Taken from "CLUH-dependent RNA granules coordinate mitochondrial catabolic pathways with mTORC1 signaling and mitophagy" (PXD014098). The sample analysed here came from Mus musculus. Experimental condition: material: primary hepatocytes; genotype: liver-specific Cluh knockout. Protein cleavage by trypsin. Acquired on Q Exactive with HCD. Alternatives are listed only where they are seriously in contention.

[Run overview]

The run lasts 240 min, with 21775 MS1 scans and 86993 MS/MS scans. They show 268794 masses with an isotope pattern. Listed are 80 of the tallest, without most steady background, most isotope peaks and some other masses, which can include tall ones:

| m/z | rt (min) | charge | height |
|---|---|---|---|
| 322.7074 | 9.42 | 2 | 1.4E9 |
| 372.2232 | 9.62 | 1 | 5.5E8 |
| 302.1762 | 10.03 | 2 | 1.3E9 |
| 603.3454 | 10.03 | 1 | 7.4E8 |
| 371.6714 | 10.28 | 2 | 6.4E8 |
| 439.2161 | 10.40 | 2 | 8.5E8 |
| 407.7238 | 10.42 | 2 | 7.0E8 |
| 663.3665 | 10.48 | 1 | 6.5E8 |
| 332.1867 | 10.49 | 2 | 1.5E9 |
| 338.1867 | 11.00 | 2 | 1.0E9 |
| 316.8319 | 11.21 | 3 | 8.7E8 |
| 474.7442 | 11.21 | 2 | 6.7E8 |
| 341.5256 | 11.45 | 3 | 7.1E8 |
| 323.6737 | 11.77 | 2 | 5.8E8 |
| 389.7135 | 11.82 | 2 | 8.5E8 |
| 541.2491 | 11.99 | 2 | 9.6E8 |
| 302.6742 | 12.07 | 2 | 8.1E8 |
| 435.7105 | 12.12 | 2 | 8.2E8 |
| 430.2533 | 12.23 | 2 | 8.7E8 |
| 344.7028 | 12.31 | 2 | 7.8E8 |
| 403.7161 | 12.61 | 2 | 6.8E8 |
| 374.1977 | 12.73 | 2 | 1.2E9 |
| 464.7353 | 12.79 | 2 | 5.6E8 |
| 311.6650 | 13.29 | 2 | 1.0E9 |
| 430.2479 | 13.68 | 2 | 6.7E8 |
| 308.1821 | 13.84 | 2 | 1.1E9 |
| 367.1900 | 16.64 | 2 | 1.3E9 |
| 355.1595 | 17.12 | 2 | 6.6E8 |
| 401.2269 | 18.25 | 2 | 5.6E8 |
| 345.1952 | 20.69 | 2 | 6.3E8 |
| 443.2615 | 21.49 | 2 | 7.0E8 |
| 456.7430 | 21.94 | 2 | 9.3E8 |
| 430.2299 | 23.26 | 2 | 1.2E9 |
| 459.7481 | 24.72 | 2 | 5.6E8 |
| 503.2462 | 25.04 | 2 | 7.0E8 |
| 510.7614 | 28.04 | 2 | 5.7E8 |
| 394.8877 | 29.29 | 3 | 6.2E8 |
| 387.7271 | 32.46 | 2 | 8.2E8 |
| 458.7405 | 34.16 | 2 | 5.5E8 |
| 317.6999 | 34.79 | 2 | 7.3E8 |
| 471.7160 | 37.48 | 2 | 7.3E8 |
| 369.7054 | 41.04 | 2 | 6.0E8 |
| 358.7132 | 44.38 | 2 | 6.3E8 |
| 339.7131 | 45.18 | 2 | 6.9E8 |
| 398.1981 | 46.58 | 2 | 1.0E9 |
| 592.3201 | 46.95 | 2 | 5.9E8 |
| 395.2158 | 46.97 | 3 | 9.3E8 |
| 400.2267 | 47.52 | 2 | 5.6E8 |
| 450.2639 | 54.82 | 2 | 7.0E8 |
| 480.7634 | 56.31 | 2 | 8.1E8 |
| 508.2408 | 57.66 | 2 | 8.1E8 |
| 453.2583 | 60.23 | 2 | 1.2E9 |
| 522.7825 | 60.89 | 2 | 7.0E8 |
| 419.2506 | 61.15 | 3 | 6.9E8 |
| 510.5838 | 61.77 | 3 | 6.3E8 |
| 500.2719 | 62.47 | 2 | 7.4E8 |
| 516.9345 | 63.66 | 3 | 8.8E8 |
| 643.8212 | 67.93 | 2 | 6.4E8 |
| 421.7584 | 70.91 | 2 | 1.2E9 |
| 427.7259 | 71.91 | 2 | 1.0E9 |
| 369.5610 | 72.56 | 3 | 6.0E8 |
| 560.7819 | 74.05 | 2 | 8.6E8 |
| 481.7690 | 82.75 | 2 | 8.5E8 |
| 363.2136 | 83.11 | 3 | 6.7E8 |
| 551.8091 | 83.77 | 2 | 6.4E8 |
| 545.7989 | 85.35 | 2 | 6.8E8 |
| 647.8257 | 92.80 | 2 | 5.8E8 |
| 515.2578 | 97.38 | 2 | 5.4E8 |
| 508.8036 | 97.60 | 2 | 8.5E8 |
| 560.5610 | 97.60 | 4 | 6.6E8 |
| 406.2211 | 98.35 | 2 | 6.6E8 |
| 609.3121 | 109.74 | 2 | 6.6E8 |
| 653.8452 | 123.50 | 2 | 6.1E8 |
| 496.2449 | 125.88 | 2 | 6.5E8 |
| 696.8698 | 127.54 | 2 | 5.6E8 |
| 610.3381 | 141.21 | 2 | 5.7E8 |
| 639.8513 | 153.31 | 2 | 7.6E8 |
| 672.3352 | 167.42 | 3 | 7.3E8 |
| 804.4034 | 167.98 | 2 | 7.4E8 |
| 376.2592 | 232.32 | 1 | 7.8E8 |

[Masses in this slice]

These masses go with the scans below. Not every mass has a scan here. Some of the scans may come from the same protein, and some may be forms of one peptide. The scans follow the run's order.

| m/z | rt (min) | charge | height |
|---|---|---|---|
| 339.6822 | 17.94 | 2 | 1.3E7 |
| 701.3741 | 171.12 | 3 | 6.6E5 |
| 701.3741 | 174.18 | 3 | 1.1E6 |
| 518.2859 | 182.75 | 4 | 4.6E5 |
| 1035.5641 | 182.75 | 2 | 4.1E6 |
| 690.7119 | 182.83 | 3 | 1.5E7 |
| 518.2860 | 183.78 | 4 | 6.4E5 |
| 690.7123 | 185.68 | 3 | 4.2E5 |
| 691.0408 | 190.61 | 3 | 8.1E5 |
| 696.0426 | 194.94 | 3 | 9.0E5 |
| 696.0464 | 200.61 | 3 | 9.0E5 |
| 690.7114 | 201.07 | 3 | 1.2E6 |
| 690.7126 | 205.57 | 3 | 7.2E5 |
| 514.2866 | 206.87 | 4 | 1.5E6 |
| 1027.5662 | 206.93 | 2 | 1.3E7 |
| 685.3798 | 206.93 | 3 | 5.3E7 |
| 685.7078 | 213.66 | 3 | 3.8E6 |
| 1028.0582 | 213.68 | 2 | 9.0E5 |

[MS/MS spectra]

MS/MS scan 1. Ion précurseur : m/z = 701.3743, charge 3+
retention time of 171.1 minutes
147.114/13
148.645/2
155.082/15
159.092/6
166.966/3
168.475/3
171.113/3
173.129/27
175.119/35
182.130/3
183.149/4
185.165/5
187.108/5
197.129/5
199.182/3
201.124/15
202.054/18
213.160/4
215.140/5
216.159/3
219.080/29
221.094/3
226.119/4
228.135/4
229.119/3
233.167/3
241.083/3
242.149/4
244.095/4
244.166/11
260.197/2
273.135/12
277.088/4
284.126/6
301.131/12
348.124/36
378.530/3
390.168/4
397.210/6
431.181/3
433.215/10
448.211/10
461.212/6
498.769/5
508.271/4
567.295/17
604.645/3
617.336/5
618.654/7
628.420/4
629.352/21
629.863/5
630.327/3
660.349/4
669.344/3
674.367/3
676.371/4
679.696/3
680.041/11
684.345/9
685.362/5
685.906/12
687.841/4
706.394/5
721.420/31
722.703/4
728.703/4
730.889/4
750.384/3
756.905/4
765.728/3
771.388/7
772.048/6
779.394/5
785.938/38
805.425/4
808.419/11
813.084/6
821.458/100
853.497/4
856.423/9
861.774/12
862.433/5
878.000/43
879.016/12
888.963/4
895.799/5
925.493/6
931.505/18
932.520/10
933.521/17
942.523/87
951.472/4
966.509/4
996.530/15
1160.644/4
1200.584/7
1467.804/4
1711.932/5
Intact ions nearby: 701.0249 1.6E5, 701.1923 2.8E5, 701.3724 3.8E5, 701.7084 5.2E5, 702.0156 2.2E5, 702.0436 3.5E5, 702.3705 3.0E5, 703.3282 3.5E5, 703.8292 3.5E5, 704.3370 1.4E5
Candidates: {"AM[Oxidation]EIAEALGRIPQTVLW[Dioxidation]R": 0.85}
Peak assignments: 155.082 [b2-CH4SO], 159.092 [imm(W)], 171.113 [int LG], 173.129 [int TV-CO], 175.119 [y1], 185.165 [int VL-CO], 201.124 [int TV], 213.160 [int VL], 219.080 [b2], 226.119 [int PQ], 242.149 [int ALG], 277.088 [int M[Oxidation]E], 284.126 [b3-CH4SO], 348.124 [b3], 390.168 [int M[Oxidation]EI], 397.210 [b4-CH4SO], 433.215 [a4], 461.212 [b4], 629.352 [y10^2], 680.041 [prec-CH4SO^3], 685.906 [y11^2], 706.394 [y5], 721.420 [y12^2], 785.938 [y13^2], 821.458 [y14^2], 878.000 [y15^2], 931.505 [y7], 933.521 [y16-H2O^2], 942.523 [y16^2]

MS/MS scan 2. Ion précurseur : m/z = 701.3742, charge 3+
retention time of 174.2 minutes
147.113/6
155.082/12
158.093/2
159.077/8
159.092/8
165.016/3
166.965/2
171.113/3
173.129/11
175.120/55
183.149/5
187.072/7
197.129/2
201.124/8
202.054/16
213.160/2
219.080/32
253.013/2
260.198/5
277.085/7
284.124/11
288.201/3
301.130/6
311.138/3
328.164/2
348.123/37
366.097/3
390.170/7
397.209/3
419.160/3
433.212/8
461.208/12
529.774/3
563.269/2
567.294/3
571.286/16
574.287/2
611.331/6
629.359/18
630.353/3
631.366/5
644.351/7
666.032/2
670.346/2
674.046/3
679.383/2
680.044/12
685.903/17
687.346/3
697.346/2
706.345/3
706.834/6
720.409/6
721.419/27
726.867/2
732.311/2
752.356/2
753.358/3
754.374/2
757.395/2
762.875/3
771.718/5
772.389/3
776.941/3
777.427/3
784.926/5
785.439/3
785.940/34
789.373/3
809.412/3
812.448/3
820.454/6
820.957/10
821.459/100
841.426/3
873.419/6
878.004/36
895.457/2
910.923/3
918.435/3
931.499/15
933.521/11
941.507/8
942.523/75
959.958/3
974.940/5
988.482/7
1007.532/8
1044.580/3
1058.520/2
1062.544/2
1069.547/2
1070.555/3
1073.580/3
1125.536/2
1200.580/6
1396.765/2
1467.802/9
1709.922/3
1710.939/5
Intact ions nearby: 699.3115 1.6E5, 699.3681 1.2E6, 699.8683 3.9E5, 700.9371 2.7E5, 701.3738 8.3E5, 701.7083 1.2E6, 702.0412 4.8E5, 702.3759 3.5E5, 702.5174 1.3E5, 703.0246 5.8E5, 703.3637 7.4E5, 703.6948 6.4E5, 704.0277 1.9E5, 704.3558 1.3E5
Same precursor as scan 1, but 3 min later. Recurring here: scan 1's y7, y10^2, y11^2, y12^2, y13^2, y14^2, y15^2 and y16^2.
Candidates: {"AM[Oxidation]EIAEALGRIPQTVLW[Dioxidation]R": 0.75}
Peak assignments: 155.082 [b2-CH4SO], 158.093 [y1-NH3], 159.092 [imm(W)], 171.113 [int LG], 173.129 [int TV-CO], 175.120 [y1], 201.124 [int TV], 213.160 [int VL], 219.080 [b2], 277.085 [int M[Oxidation]E], 284.124 [b3-CH4SO], 348.123 [b3], 390.170 [int M[Oxidation]EI], 397.209 [b4-CH4SO], 433.212 [a4], 461.208 [b4], 529.774 [b10^2], 629.359 [y10^2], 680.044 [prec-CH4SO^3], 685.903 [y11^2], 721.419 [y12^2], 757.395 [int PQTVLW[Dioxidation]], 776.941 [y13-H2O^2], 777.427 [y13-NH3^2], 785.940 [y13^2], 812.448 [y14-H2O^2], 821.459 [y14^2], 878.004 [y15^2], 931.499 [y7], 933.521 [y16-H2O^2], 942.523 [y16^2], 1007.532 [y17-NH3^2], 1044.580 [y8], 1709.922 [b16], 1710.939 [b16 13C]

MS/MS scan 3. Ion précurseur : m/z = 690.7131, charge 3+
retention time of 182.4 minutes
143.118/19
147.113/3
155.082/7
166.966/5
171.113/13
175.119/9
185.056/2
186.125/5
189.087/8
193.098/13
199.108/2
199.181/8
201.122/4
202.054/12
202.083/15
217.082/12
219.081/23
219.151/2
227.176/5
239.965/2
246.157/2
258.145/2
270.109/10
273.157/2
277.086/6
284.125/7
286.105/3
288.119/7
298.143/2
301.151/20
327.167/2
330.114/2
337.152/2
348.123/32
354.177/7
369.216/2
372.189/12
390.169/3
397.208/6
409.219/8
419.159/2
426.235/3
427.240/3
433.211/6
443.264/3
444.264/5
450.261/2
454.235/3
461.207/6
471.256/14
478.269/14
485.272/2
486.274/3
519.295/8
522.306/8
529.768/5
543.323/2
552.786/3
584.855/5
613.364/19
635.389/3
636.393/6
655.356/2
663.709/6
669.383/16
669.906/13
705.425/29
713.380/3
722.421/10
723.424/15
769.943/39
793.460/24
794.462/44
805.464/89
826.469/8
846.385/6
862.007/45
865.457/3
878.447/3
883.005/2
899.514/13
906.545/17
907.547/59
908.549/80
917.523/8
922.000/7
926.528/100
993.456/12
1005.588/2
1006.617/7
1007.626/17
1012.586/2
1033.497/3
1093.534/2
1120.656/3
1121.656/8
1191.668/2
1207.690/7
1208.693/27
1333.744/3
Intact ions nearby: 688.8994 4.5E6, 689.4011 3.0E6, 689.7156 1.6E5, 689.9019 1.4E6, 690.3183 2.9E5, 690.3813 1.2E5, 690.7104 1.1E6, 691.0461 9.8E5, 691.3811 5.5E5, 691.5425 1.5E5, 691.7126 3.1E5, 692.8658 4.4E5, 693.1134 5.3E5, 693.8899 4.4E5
Relative to scan 1, the neutral mass is about 31.98 Da lighter. Shared peaks include that scan's b2, b3, b4 and y1. Shifted by that mass, divided by the ion's charge: scan 1's y7 to 899.514, y10^2 to 613.364, y11^2 to 669.906, y12^2 to 705.425, y13^2 to 769.943.
Candidates: {"AM[Oxidation]EIAEALGRIPQTVLWR": 0.99}
Peak assignments: 143.118 [int LG-CO], 155.082 [b2-CH4SO], 171.113 [int LG], 175.119 [y1], 201.122 [int TV], 219.081 [b2], 277.086 [int M[Oxidation]E], 284.125 [b3-CH4SO], 327.167 [int PQT], 330.114 [b3-H2O], 348.123 [b3], 390.169 [int M[Oxidation]EI], 397.208 [b4-CH4SO], 426.235 [int PQTV], 433.211 [a4], 450.261 [y7^2], 461.207 [b4], 529.768 [b10^2], 584.855 [y9^2], 613.364 [y10^2], 669.383 [prec-CH4SO^3], 669.906 [y11^2], 705.425 [y12^2], 769.943 [y13^2], 805.464 [y14^2], 862.007 [y15^2], 899.514 [y7], 917.523 [y16-H2O^2], 926.528 [y16^2], 1208.693 [y10-NH3]

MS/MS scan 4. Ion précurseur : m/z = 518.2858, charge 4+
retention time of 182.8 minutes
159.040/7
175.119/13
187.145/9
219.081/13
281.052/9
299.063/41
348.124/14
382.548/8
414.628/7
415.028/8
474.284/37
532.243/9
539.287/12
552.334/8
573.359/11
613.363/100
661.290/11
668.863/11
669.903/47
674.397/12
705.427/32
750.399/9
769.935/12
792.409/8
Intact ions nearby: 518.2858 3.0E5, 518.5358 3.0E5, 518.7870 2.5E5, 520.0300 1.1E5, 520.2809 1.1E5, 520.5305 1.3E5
Same neutral mass as scan 3, at another charge and at about the same time. Recurring here: that scan's b2, b3, y1, y10^2, y11^2, y12^2 and y13^2.
Candidates: {"AM[Oxidation]EIAEALGRIPQTVLWR": 0.99}
Peak assignments: 175.119 [y1], 219.081 [b2], 348.124 [b3], 474.284 [y3], 532.243 [b5], 573.359 [y4], 613.363 [y10^2], 661.290 [b6], 669.903 [y11^2], 674.397 [y5], 705.427 [y12^2], 769.935 [y13^2]

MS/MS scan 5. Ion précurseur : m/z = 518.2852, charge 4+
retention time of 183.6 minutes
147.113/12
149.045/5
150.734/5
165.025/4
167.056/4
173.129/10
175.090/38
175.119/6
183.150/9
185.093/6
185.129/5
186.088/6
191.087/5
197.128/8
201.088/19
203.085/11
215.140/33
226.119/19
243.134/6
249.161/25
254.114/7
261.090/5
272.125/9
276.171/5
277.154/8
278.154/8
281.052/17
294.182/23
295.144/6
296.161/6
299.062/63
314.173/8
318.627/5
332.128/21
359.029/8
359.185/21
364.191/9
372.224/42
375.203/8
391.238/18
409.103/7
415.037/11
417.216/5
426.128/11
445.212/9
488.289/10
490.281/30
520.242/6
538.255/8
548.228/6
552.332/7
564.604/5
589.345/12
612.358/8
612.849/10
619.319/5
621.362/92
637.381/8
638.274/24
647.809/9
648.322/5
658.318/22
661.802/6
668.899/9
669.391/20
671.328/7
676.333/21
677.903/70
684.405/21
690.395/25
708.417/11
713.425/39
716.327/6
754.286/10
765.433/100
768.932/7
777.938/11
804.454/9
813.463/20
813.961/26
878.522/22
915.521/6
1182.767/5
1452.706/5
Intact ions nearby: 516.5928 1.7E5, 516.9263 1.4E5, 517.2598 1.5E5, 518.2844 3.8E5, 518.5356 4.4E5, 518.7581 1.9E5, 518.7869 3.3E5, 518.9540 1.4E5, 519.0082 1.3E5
Candidates: {"AMEIAEALGRIPQTVLW[Oxidation]R": 0.75}
Peak assignments: 175.090 [a2], 175.119 [y1], 203.085 [b2], 254.114 [int AEA-H2O], 272.125 [int AEA], 296.161 [int EIA-H2O], 314.173 [int EIA], 332.128 [b3], 359.185 [y2-H2O], 417.216 [a4], 445.212 [b4], 490.281 [y3], 589.345 [y4], 612.358 [y10-H2O^2], 612.849 [y10-NH3^2], 621.362 [y10^2], 668.899 [y11-H2O^2], 669.391 [y11-NH3^2], 677.903 [y11^2], 690.395 [y5], 713.425 [y12^2], 716.327 [b7], 768.932 [y13-H2O^2], 777.938 [y13^2], 804.454 [y14-H2O^2], 813.463 [y14^2], 813.961 [y14^2 13C]

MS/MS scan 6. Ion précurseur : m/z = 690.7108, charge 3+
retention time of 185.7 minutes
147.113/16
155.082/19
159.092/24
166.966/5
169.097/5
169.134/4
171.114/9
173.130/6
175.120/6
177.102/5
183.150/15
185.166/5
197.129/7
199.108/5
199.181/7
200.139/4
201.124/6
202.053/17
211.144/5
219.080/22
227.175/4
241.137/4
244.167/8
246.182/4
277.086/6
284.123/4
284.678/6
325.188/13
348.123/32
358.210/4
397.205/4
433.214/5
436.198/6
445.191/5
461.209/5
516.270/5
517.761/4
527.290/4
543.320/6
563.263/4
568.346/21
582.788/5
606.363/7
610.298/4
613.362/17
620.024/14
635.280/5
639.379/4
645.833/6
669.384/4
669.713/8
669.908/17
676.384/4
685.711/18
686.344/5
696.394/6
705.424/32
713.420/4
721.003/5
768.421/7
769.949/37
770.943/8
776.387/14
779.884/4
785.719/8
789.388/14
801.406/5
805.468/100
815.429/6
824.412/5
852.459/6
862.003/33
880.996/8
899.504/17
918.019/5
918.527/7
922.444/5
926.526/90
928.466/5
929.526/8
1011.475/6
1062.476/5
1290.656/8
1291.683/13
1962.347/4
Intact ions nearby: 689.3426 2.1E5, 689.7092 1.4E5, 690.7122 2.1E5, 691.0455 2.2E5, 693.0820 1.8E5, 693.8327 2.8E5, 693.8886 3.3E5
Same neutral mass as scan 4, at another charge, but 3 min later. The peaks in common include that scan's b2, b3, y1, y10^2, y11^2, y12^2 and y13^2.
Candidates: {"AM[Oxidation]EIAEALGRIPQTVLWR": 0.99}
Peak assignments: 155.082 [b2-CH4SO], 159.092 [imm(W)], 171.114 [int LG], 173.130 [int TV-CO], 175.120 [y1], 183.150 [int IP-CO], 201.124 [int TV], 211.144 [int IP], 219.080 [b2], 277.086 [int M[Oxidation]E], 284.123 [b3-CH4SO], 348.123 [b3], 433.214 [a4], 461.209 [b4], 613.362 [y10^2], 669.384 [prec-CH4SO^3], 669.713 [prec-CH4SO^3 13C], 669.908 [y11^2], 705.424 [y12^2], 769.949 [y13^2], 805.468 [y14^2], 862.003 [y15^2], 899.504 [y7], 918.019 [y16-NH3^2], 918.527 [y16-NH3^2 13C], 926.526 [y16^2]

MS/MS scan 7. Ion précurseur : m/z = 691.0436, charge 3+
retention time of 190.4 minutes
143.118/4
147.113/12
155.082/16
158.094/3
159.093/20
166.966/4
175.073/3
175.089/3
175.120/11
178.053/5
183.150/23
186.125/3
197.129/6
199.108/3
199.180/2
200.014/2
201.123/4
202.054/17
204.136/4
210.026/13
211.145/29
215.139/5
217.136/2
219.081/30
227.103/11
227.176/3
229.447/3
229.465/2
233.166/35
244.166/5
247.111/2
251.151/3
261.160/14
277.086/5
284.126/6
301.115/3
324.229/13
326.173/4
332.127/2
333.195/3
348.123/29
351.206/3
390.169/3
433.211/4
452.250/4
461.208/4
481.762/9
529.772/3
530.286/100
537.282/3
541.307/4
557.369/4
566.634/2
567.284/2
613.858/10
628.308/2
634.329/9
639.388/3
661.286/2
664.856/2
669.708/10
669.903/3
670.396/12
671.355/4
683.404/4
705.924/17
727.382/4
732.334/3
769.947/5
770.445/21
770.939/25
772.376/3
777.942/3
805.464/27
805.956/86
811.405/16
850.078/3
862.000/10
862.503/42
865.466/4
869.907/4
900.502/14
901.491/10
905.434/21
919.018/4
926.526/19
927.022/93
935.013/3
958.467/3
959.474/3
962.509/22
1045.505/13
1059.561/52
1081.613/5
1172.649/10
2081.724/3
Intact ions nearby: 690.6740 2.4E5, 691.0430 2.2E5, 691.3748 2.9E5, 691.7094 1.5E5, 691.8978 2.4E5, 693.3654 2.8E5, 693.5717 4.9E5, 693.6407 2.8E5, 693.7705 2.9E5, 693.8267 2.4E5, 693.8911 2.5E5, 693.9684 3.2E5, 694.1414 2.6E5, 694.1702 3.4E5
Against scan 3, the neutral mass is about 0.99 Da heavier. Recurring here: scan 3's b2, b3, b4, b10^2 and y1. Moved by the same mass, divided by the ion's charge: that scan's y7 to 900.502, y10^2 to 613.858, y11^2 to 670.396, y12^2 to 705.924, y13^2 to 770.445.
Candidates: {"AM[Oxidation]EIAEALGRIPQ[Deamidated]TVLWR": 0.80}
Peak assignments: 155.082 [b2-CH4SO], 158.094 [y1-NH3], 159.093 [imm(W)], 175.120 [y1], 219.081 [b2], 284.126 [b3-CH4SO], 348.123 [b3], 390.169 [int M[Oxidation]EI], 433.211 [a4], 461.208 [b4], 529.772 [b10^2], 613.858 [y10^2], 661.286 [b6], 669.708 [prec-CH4SO^3], 670.396 [y11^2], 705.924 [y12^2], 732.334 [b7], 770.445 [y13^2], 805.956 [y14^2], 862.503 [y15^2], 900.502 [y7], 927.022 [y16^2]

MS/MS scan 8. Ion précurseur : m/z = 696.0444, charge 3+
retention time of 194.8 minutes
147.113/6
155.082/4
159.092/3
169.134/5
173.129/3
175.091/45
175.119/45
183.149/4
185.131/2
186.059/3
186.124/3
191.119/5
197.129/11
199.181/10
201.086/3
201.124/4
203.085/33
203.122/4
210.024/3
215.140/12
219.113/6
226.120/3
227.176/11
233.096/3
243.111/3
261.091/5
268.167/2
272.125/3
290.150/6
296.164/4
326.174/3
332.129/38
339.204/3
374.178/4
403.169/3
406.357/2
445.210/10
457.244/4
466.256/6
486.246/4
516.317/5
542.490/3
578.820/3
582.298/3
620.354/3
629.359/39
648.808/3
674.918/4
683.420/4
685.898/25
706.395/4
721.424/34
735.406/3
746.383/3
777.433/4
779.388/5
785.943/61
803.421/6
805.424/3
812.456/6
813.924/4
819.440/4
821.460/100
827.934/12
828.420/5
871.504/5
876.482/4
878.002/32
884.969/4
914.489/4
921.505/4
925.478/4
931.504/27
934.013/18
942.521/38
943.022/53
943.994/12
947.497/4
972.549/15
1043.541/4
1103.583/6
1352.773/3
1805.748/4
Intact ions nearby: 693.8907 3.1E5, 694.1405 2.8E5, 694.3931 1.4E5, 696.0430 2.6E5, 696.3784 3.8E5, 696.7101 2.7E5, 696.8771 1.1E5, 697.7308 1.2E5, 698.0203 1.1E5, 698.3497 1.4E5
Relative to scan 1, this peptide measures about 15.99 Da lighter. Recurring here: that scan's y7, y10^2, y11^2, y12^2, y13^2, y14^2, y15^2 and y16^2. Moved by the same mass: scan 1's b2 to 203.085, b3 to 332.129.
Candidates: {"AMEIAEALGRIPQTVLW[Dioxidation]R": 0.85}
Peak assignments: 159.092 [imm(W)], 173.129 [int TV-CO], 175.091 [a2], 175.119 [y1], 185.131 [int IA], 201.086 [int AE], 201.124 [int TV], 203.085 [b2], 226.120 [int PQ], 233.096 [int ME-CO], 261.091 [int ME], 272.125 [int AEA], 332.129 [b3], 339.204 [int IPQ], 374.178 [int MEI], 445.210 [b4], 457.244 [y7-H2O^2], 466.256 [y7^2], 620.354 [y10-H2O^2], 629.359 [y10^2], 685.898 [y11^2], 706.395 [y5], 721.424 [y12^2], 777.433 [y13-NH3^2], 785.943 [y13^2], 812.456 [y14-H2O^2], 821.460 [y14^2], 878.002 [y15^2], 914.489 [y7-NH3], 931.504 [y7], 934.013 [y16-NH3^2], 942.521 [y16^2], 943.022 [y16^2 13C], 947.497 [b17-H2O^2], 1352.773 [y11-H2O]

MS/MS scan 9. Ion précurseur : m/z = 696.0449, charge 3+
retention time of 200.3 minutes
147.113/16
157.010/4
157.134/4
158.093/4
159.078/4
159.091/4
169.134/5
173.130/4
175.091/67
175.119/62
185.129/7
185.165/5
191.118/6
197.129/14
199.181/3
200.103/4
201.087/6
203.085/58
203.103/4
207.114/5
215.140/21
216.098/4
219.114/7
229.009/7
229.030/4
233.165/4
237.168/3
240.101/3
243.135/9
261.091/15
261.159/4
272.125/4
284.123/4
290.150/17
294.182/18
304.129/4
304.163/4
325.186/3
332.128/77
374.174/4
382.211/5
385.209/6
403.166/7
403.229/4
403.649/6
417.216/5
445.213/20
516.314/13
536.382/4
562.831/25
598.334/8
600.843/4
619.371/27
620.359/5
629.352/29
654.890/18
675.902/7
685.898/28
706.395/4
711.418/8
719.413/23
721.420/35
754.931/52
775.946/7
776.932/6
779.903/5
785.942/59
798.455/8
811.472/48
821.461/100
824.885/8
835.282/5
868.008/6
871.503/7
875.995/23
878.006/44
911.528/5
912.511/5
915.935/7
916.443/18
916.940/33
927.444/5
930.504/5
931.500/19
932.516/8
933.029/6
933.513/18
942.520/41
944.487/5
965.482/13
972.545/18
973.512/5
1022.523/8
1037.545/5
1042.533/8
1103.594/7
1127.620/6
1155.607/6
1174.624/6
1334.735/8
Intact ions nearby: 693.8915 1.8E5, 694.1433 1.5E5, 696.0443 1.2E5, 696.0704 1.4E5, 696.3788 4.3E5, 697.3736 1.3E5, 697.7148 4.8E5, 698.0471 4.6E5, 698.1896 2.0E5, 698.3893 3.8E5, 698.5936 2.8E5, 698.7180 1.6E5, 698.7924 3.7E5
The same precursor as scan 8, but 6 min later. The peaks in common include scan 8's y7, y10^2, y11^2, y12^2, y13^2, y14^2, y15^2 and y16^2.
Candidates: {"AMEIAEALGRIPQTVLW[Dioxidation]R": 0.85}
Peak assignments: 157.134 [int IA-CO], 158.093 [y1-NH3], 159.091 [imm(W)], 175.091 [a2], 175.119 [y1], 185.129 [int IA], 201.087 [int AE], 203.085 [b2], 215.140 [int EI-CO], 243.135 [int EI], 261.091 [int ME], 272.125 [int AEA], 304.129 [a3], 332.128 [b3], 374.174 [int MEI], 385.209 [int IAEA], 417.216 [a4], 445.213 [b4], 600.843 [y9^2], 620.359 [y10-H2O^2], 629.352 [y10^2], 685.898 [y11^2], 706.395 [y5], 721.420 [y12^2], 776.932 [y13-H2O^2], 785.942 [y13^2], 821.461 [y14^2], 878.006 [y15^2], 931.500 [y7], 933.513 [y16-H2O^2], 942.520 [y16^2], 1042.533 [b10], 1127.620 [a11], 1155.607 [b11]

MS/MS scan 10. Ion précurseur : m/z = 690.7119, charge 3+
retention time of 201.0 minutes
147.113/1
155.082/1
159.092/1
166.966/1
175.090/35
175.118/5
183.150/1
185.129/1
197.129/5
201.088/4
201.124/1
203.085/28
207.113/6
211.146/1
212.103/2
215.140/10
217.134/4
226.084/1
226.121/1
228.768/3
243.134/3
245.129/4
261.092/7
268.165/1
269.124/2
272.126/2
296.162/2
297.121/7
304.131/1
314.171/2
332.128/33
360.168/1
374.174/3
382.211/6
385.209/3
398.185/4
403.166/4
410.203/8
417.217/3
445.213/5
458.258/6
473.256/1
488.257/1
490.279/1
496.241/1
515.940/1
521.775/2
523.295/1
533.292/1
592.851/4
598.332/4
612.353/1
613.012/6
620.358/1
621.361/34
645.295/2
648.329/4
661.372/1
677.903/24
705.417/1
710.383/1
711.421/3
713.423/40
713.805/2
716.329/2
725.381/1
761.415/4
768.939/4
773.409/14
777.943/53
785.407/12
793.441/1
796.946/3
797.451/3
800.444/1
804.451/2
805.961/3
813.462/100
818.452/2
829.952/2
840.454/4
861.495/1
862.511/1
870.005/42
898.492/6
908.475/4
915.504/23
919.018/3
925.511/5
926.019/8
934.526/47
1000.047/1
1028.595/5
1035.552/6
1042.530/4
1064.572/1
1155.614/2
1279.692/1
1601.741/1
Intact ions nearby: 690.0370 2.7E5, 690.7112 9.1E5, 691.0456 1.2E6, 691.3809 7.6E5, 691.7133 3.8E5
Against scan 8, this peptide measures about 16.00 Da lighter. Recurring here: that scan's b2, b3, b4 and y1. Moved by the same mass, divided by the ion's charge: scan 8's y7 to 915.504, y7^2 to 458.258, y10^2 to 621.361, y11^2 to 677.903, y12^2 to 713.423.
Candidates: {"AMEIAEALGRIPQTVLW[Oxidation]R": 0.75}
Peak assignments: 159.092 [imm(W)], 175.090 [a2], 175.118 [y1], 183.150 [int IP-CO], 185.129 [int IA], 201.088 [int AE], 201.124 [int TV], 203.085 [b2], 211.146 [int IP], 215.140 [int EI-CO], 226.121 [int PQ], 243.134 [int EI], 261.092 [int ME], 272.126 [int AEA], 296.162 [int EIA-H2O], 304.131 [a3], 314.171 [int EIA], 332.128 [b3], 360.168 [y2-NH3], 374.174 [int MEI], 385.209 [int IAEA], 417.217 [a4], 445.213 [b4], 458.258 [y7^2], 473.256 [y3-NH3], 490.279 [y3], 521.775 [b10^2], 592.851 [y9^2], 612.353 [y10-H2O^2], 621.361 [y10^2], 645.295 [b6], 677.903 [y11^2], 713.423 [y12^2], 716.329 [b7], 768.939 [y13-H2O^2], 777.943 [y13^2], 800.444 [y6-H2O], 804.451 [y14-H2O^2], 813.462 [y14^2], 818.452 [y6], 861.495 [y15-NH3^2], 870.005 [y15^2], 915.504 [y7], 926.019 [y16-NH3^2], 934.526 [y16^2], 1000.047 [y17^2], 1028.595 [y8], 1042.530 [b10], 1155.614 [b11]

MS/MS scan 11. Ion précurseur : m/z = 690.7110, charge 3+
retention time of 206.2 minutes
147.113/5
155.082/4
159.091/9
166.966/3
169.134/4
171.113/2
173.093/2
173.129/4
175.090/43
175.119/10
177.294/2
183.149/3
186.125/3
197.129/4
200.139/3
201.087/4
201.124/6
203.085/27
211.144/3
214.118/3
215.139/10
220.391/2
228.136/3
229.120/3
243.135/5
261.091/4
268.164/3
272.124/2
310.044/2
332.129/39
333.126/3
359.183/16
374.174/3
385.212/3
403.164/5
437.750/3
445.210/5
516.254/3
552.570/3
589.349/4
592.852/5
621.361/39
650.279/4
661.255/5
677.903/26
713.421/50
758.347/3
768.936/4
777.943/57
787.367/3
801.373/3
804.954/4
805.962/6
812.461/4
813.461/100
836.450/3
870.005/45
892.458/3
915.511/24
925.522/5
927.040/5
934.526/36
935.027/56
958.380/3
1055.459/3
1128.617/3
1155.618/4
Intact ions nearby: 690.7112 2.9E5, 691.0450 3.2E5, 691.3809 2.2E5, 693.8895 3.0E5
Relative to scan 8, this peptide measures about 16.00 Da lighter. Shared peaks include that scan's b2, b3, b4 and y1. Shifted by that mass, divided by the ion's charge: scan 8's y7 to 915.511, y10^2 to 621.361, y11^2 to 677.903, y12^2 to 713.421, y13^2 to 777.943.
Candidates: {"AMEIAEALGRIPQTVLW[Oxidation]R": 0.70}
Peak assignments: 159.091 [imm(W)], 171.113 [int LG], 173.093 [int AE-CO], 173.129 [int TV-CO], 175.090 [a2], 175.119 [y1], 183.149 [int IP-CO], 201.087 [int AE], 201.124 [int TV], 203.085 [b2], 211.144 [int IP], 215.139 [int EI-CO], 243.135 [int EI], 261.091 [int ME], 272.124 [int AEA], 332.129 [b3], 359.183 [y2-H2O], 374.174 [int MEI], 445.210 [b4], 516.254 [b5], 589.349 [y4], 592.852 [y9^2], 621.361 [y10^2], 677.903 [y11^2], 713.421 [y12^2], 768.936 [y13-H2O^2], 777.943 [y13^2], 804.954 [y14-NH3^2], 813.461 [y14^2], 870.005 [y15^2], 915.511 [y7], 925.522 [y16-H2O^2], 934.526 [y16^2], 935.027 [y16^2 13C], 1155.618 [b11]

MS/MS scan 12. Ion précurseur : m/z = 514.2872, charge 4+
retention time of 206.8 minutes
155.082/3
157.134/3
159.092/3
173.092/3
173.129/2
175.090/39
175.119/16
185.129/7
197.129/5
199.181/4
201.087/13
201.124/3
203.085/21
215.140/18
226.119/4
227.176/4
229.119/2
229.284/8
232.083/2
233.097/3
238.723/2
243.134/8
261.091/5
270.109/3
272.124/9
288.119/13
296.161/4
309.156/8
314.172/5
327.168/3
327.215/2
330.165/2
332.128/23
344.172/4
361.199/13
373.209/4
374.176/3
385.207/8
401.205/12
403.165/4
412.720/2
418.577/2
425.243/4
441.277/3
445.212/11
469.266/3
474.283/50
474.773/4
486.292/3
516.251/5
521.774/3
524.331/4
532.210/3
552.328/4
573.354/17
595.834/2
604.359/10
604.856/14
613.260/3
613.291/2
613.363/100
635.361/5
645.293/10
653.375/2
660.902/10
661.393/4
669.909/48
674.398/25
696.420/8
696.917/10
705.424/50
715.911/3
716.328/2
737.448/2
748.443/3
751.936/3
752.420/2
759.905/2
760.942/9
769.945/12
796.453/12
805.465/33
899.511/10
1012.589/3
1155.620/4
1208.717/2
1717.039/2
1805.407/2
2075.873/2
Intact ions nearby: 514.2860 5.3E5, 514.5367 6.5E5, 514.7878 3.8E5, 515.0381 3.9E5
Against scan 6, the neutral mass is about 15.99 Da lighter. The peaks in common include scan 6's y1, y7, y10^2, y11^2, y12^2, y13^2 and y14^2. Moved by the same mass: that scan's b2 to 203.085, b3 to 332.128, b4 to 445.212.
Candidates: {"AMEIAEALGRIPQTVLWR": 0.99}
Peak assignments: 157.134 [int IA-CO], 159.092 [imm(W)], 173.092 [int AE-CO], 173.129 [int TV-CO], 175.090 [a2], 175.119 [y1], 185.129 [int IA], 201.087 [int AE], 201.124 [int TV], 203.085 [b2], 215.140 [int EI-CO], 226.119 [int PQ], 233.097 [int ME-CO], 243.134 [int EI], 261.091 [int ME], 272.124 [int AEA], 296.161 [int EIA-H2O], 309.156 [int PQT-H2O], 314.172 [int EIA], 327.168 [int PQT], 327.215 [int LGR], 332.128 [b3], 344.172 [y2-NH3], 361.199 [y2], 374.176 [int MEI], 385.207 [int IAEA], 445.212 [b4], 474.283 [y3], 516.251 [b5], 521.774 [b10^2], 573.354 [y4], 604.359 [y10-H2O^2], 604.856 [y10-H2O^2 13C], 613.363 [y10^2], 645.293 [b6], 660.902 [y11-H2O^2], 661.393 [y11-NH3^2], 669.909 [y11^2], 674.398 [y5], 696.420 [y12-H2O^2], 696.917 [y12-NH3^2], 705.424 [y12^2], 716.328 [b7], 760.942 [y13-H2O^2], 769.945 [y13^2], 796.453 [y14-H2O^2], 805.465 [y14^2], 899.511 [y7], 1012.589 [y8], 1155.620 [b11]

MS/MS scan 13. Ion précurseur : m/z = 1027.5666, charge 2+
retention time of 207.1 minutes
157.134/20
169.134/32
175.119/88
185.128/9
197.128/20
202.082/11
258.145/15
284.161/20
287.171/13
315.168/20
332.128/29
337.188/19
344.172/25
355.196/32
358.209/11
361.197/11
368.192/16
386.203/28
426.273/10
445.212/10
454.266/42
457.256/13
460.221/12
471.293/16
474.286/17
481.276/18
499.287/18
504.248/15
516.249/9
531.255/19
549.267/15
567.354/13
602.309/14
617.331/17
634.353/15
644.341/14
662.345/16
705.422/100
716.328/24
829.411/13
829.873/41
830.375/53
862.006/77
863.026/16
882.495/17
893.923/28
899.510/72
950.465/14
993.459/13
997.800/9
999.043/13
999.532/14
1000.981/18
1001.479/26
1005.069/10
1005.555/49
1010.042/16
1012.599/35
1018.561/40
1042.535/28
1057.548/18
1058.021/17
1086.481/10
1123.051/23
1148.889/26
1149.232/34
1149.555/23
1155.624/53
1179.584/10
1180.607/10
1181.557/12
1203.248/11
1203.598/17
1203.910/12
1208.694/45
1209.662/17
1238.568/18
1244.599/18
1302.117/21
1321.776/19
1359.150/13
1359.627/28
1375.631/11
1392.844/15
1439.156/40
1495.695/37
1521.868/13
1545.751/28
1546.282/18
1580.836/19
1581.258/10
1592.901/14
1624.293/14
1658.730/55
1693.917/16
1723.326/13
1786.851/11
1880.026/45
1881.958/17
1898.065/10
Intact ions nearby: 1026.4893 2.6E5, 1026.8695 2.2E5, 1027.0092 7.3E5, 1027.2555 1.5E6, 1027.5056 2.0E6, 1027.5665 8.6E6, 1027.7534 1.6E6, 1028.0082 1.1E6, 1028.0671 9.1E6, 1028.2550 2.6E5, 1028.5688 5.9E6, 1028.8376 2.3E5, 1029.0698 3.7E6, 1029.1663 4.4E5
Same neutral mass as scan 12, in a different charge state and at about the same time. Recurring here: scan 12's b7, b11, y1, y2, y3, y7, y8 and y12^2.
Candidates: {"AMEIAEALGRIPQTVLWR": 0.99}
Peak assignments: 175.119 [y1], 332.128 [b3], 344.172 [y2-NH3], 361.197 [y2], 445.212 [b4], 457.256 [y3-NH3], 474.286 [y3], 516.249 [b5], 705.422 [y12^2], 716.328 [b7], 829.411 [b8], 862.006 [y15^2], 899.510 [y7], 1012.599 [y8], 1018.561 [prec-H2O^2], 1042.535 [b10], 1155.624 [b11], 1208.694 [y10-NH3], 1321.776 [y11-NH3], 1521.868 [y13-NH3], 1580.836 [b15], 1592.901 [y14-NH3], 1693.917 [b16], 1880.026 [b17]

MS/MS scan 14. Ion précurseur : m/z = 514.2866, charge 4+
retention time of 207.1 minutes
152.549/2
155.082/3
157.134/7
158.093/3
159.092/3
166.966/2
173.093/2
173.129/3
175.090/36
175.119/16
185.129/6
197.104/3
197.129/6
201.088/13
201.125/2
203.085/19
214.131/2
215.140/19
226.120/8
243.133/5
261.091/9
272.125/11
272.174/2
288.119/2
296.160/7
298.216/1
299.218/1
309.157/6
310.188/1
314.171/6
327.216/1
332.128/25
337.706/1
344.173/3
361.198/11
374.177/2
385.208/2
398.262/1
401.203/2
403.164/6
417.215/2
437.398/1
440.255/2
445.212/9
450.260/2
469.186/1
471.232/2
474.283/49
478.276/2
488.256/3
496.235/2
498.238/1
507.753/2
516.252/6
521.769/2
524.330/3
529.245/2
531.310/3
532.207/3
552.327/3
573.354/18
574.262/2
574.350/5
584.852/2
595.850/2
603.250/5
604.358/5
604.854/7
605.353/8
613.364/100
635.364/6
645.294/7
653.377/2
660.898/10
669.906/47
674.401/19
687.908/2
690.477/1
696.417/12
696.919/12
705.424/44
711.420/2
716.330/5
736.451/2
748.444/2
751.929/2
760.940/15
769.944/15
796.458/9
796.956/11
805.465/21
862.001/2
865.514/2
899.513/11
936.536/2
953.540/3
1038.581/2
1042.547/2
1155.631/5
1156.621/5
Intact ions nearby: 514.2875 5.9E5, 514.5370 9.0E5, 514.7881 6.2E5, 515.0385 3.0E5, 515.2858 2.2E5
The same neutral mass as scan 13, at another charge and at about the same time. The peaks in common include scan 13's b10, b11, y1, y2, y3, y7, y12^2 and y15^2.
Candidates: {"AMEIAEALGRIPQTVLWR": 0.99}
Peak assignments: 157.134 [int IA-CO], 158.093 [y1-NH3], 159.092 [imm(W)], 173.093 [int AE-CO], 173.129 [int TV-CO], 175.090 [a2], 175.119 [y1], 185.129 [int IA], 201.088 [int AE], 201.125 [int TV], 203.085 [b2], 214.131 [int GR], 215.140 [int EI-CO], 226.120 [int PQ], 243.133 [int EI], 261.091 [int ME], 272.125 [int AEA], 296.160 [int EIA-H2O], 314.171 [int EIA], 327.216 [int LGR], 332.128 [b3], 337.706 [y5^2], 344.173 [y2-NH3], 361.198 [y2], 374.177 [int MEI], 385.208 [int IAEA], 417.215 [a4], 440.255 [int IPQT], 445.212 [b4], 450.260 [y7^2], 474.283 [y3], 488.256 [a5], 498.238 [b5-H2O], 516.252 [b5], 521.769 [b10^2], 573.354 [y4], 584.852 [y9^2], 604.358 [y10-H2O^2], 604.854 [y10-NH3^2], 605.353 [y10-NH3^2 13C], 613.364 [y10^2], 645.294 [b6], 660.898 [y11-H2O^2], 669.906 [y11^2], 674.401 [y5], 696.417 [y12-H2O^2], 696.919 [y12-H2O^2 13C], 705.424 [y12^2], 716.330 [b7], 760.940 [y13-H2O^2], 769.944 [y13^2], 796.458 [y14-H2O^2], 796.956 [y14-NH3^2], 805.465 [y14^2], 862.001 [y15^2], 899.513 [y7], 1042.547 [b10], 1155.631 [b11]

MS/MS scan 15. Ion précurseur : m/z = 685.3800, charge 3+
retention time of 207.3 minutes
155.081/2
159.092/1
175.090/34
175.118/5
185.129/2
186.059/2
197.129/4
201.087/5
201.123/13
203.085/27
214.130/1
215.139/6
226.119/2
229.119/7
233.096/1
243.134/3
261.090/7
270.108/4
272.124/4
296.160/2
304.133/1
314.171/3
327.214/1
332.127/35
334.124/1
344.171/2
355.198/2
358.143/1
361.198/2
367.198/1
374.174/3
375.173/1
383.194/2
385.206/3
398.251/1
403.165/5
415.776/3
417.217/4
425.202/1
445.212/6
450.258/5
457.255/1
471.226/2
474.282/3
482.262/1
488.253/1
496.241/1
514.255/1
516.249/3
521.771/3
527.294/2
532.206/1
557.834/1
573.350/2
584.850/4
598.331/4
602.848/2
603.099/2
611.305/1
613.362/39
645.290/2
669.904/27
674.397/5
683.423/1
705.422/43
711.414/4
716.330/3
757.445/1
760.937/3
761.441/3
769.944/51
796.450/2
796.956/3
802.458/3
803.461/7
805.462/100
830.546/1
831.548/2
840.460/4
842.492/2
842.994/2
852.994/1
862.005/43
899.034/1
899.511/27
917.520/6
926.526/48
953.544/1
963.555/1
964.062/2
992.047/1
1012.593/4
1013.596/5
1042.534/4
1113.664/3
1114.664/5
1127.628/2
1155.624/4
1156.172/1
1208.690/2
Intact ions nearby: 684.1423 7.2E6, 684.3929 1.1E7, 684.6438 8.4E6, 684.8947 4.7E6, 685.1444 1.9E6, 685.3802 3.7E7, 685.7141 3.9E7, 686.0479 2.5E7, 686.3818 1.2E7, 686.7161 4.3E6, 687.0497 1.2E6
The same neutral mass as scan 13, at another charge and at about the same time. The peaks in common include scan 13's b11, y1, y2, y3, y7, y8, y12^2 and y15^2.
Candidates: {"AMEIAEALGRIPQTVLWR": 0.99}
Peak assignments: 159.092 [imm(W)], 175.090 [a2], 175.118 [y1], 185.129 [int IA], 201.087 [int AE], 201.123 [int TV], 203.085 [b2], 214.130 [int GR], 215.139 [int EI-CO], 226.119 [int PQ], 233.096 [int ME-CO], 243.134 [int EI], 261.090 [int ME], 272.124 [int AEA], 296.160 [int EIA-H2O], 304.133 [a3], 314.171 [int EIA], 327.214 [int LGR], 332.127 [b3], 344.171 [y2-NH3], 361.198 [y2], 374.174 [int MEI], 385.206 [int IAEA], 398.251 [int ALGR], 417.217 [a4], 445.212 [b4], 450.258 [y7^2], 457.255 [y3-NH3], 474.282 [y3], 488.253 [a5], 516.249 [b5], 521.771 [b10^2], 573.350 [y4], 584.850 [y9^2], 613.362 [y10^2], 645.290 [b6], 669.904 [y11^2], 674.397 [y5], 705.422 [y12^2], 716.330 [b7], 760.937 [y13-H2O^2], 761.441 [y13-H2O^2 13C], 769.944 [y13^2], 796.450 [y14-H2O^2], 796.956 [y14-NH3^2], 802.458 [y6], 805.462 [y14^2], 852.994 [y15-H2O^2], 862.005 [y15^2], 899.511 [y7], 917.520 [y16-H2O^2], 926.526 [y16^2], 992.047 [y17^2], 1012.593 [y8], 1013.596 [y8 13C], 1042.534 [b10], 1127.628 [a11], 1155.624 [b11], 1208.690 [y10-NH3]

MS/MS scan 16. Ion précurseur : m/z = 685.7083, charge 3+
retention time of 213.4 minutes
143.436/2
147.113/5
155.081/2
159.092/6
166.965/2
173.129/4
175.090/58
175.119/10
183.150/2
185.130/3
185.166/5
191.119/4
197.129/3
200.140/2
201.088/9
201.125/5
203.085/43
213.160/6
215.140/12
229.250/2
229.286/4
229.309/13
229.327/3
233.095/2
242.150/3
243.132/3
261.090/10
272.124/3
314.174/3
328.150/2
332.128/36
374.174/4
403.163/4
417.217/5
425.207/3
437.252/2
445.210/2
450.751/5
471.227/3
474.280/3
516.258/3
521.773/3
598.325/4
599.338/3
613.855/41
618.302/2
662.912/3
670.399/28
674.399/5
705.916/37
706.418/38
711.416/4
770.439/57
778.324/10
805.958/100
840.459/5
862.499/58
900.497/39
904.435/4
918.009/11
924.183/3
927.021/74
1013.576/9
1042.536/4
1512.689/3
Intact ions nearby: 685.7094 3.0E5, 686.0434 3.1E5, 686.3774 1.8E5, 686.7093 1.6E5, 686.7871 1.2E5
Compared with scan 12, the neutral mass is about 0.98 Da heavier. Recurring here: that scan's b2, b3, b4, b10^2, y1, y3 and y5. Moved by the same mass, divided by the ion's charge: scan 12's y7 to 900.497, y8 to 1013.576, y10^2 to 613.855, y11^2 to 670.399, y12^2 to 705.916.
Candidates: {"AMEIAEALGRIPQ[Deamidated]TVLWR": 0.98}
Peak assignments: 159.092 [imm(W)], 173.129 [int TV-CO], 175.090 [a2], 175.119 [y1], 185.130 [int IA], 185.166 [int VL-CO], 201.088 [int AE], 201.125 [int TV], 203.085 [b2], 213.160 [int VL], 233.095 [int ME-CO], 242.150 [int ALG], 261.090 [int ME], 272.124 [int AEA], 314.174 [int EIA], 328.150 [int PQ[Deamidated]T], 332.128 [b3], 374.174 [int MEI], 417.217 [a4], 445.210 [b4], 450.751 [y7^2], 474.280 [y3], 521.773 [b10^2], 613.855 [y10^2], 670.399 [y11^2], 674.399 [y5], 705.916 [y12^2], 706.418 [y12^2 13C], 770.439 [y13^2], 805.958 [y14^2], 862.499 [y15^2], 900.497 [y7], 918.009 [y16-H2O^2], 927.021 [y16^2], 1013.576 [y8], 1042.536 [b10]

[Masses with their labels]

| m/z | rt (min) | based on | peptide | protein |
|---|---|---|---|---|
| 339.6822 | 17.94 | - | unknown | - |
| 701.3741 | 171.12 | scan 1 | AM[Oxidation]EIAEALGRIPQTVLW[Dioxidation]R | Ugt1a1 (or a close relative) |
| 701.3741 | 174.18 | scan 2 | AM[Oxidation]EIAEALGRIPQTVLW[Dioxidation]R (uncertain) | Ugt1a1 (or a close relative), if the peptide is right |
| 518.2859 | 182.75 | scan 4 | AM[Oxidation]EIAEALGRIPQTVLWR | Ugt1a1 (or a close relative) |
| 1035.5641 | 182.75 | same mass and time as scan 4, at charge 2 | AM[Oxidation]EIAEALGRIPQTVLWR | Ugt1a1 (or a close relative) |
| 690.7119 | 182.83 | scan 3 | AM[Oxidation]EIAEALGRIPQTVLWR | Ugt1a1 (or a close relative) |
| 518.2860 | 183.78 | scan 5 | AMEIAEALGRIPQTVLW[Oxidation]R (uncertain) | Ugt1a1 (or a close relative), if the peptide is right |
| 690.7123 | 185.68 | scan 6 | AM[Oxidation]EIAEALGRIPQTVLWR | Ugt1a1 (or a close relative) |
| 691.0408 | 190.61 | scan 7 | AM[Oxidation]EIAEALGRIPQ[Deamidated]TVLWR (uncertain) | Ugt1a1 (or a close relative), if the peptide is right |
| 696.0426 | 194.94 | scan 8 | AMEIAEALGRIPQTVLW[Dioxidation]R | Ugt1a1 (or a close relative) |
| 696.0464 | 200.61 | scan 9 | AMEIAEALGRIPQTVLW[Dioxidation]R | Ugt1a1 (or a close relative) |
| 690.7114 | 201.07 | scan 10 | AMEIAEALGRIPQTVLW[Oxidation]R (uncertain) | Ugt1a1 (or a close relative), if the peptide is right |
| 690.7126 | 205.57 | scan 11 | AMEIAEALGRIPQTVLW[Oxidation]R (uncertain) | Ugt1a1 (or a close relative), if the peptide is right |
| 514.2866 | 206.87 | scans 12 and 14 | AMEIAEALGRIPQTVLWR | Ugt1a1 (or a close relative) |
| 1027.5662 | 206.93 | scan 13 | AMEIAEALGRIPQTVLWR | Ugt1a1 (or a close relative) |
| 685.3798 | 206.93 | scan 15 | AMEIAEALGRIPQTVLWR | Ugt1a1 (or a close relative) |
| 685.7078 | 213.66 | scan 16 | AMEIAEALGRIPQ[Deamidated]TVLWR | Ugt1a1 (or a close relative) |
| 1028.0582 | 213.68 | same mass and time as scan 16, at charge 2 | AMEIAEALGRIPQ[Deamidated]TVLWR | Ugt1a1 (or a close relative) |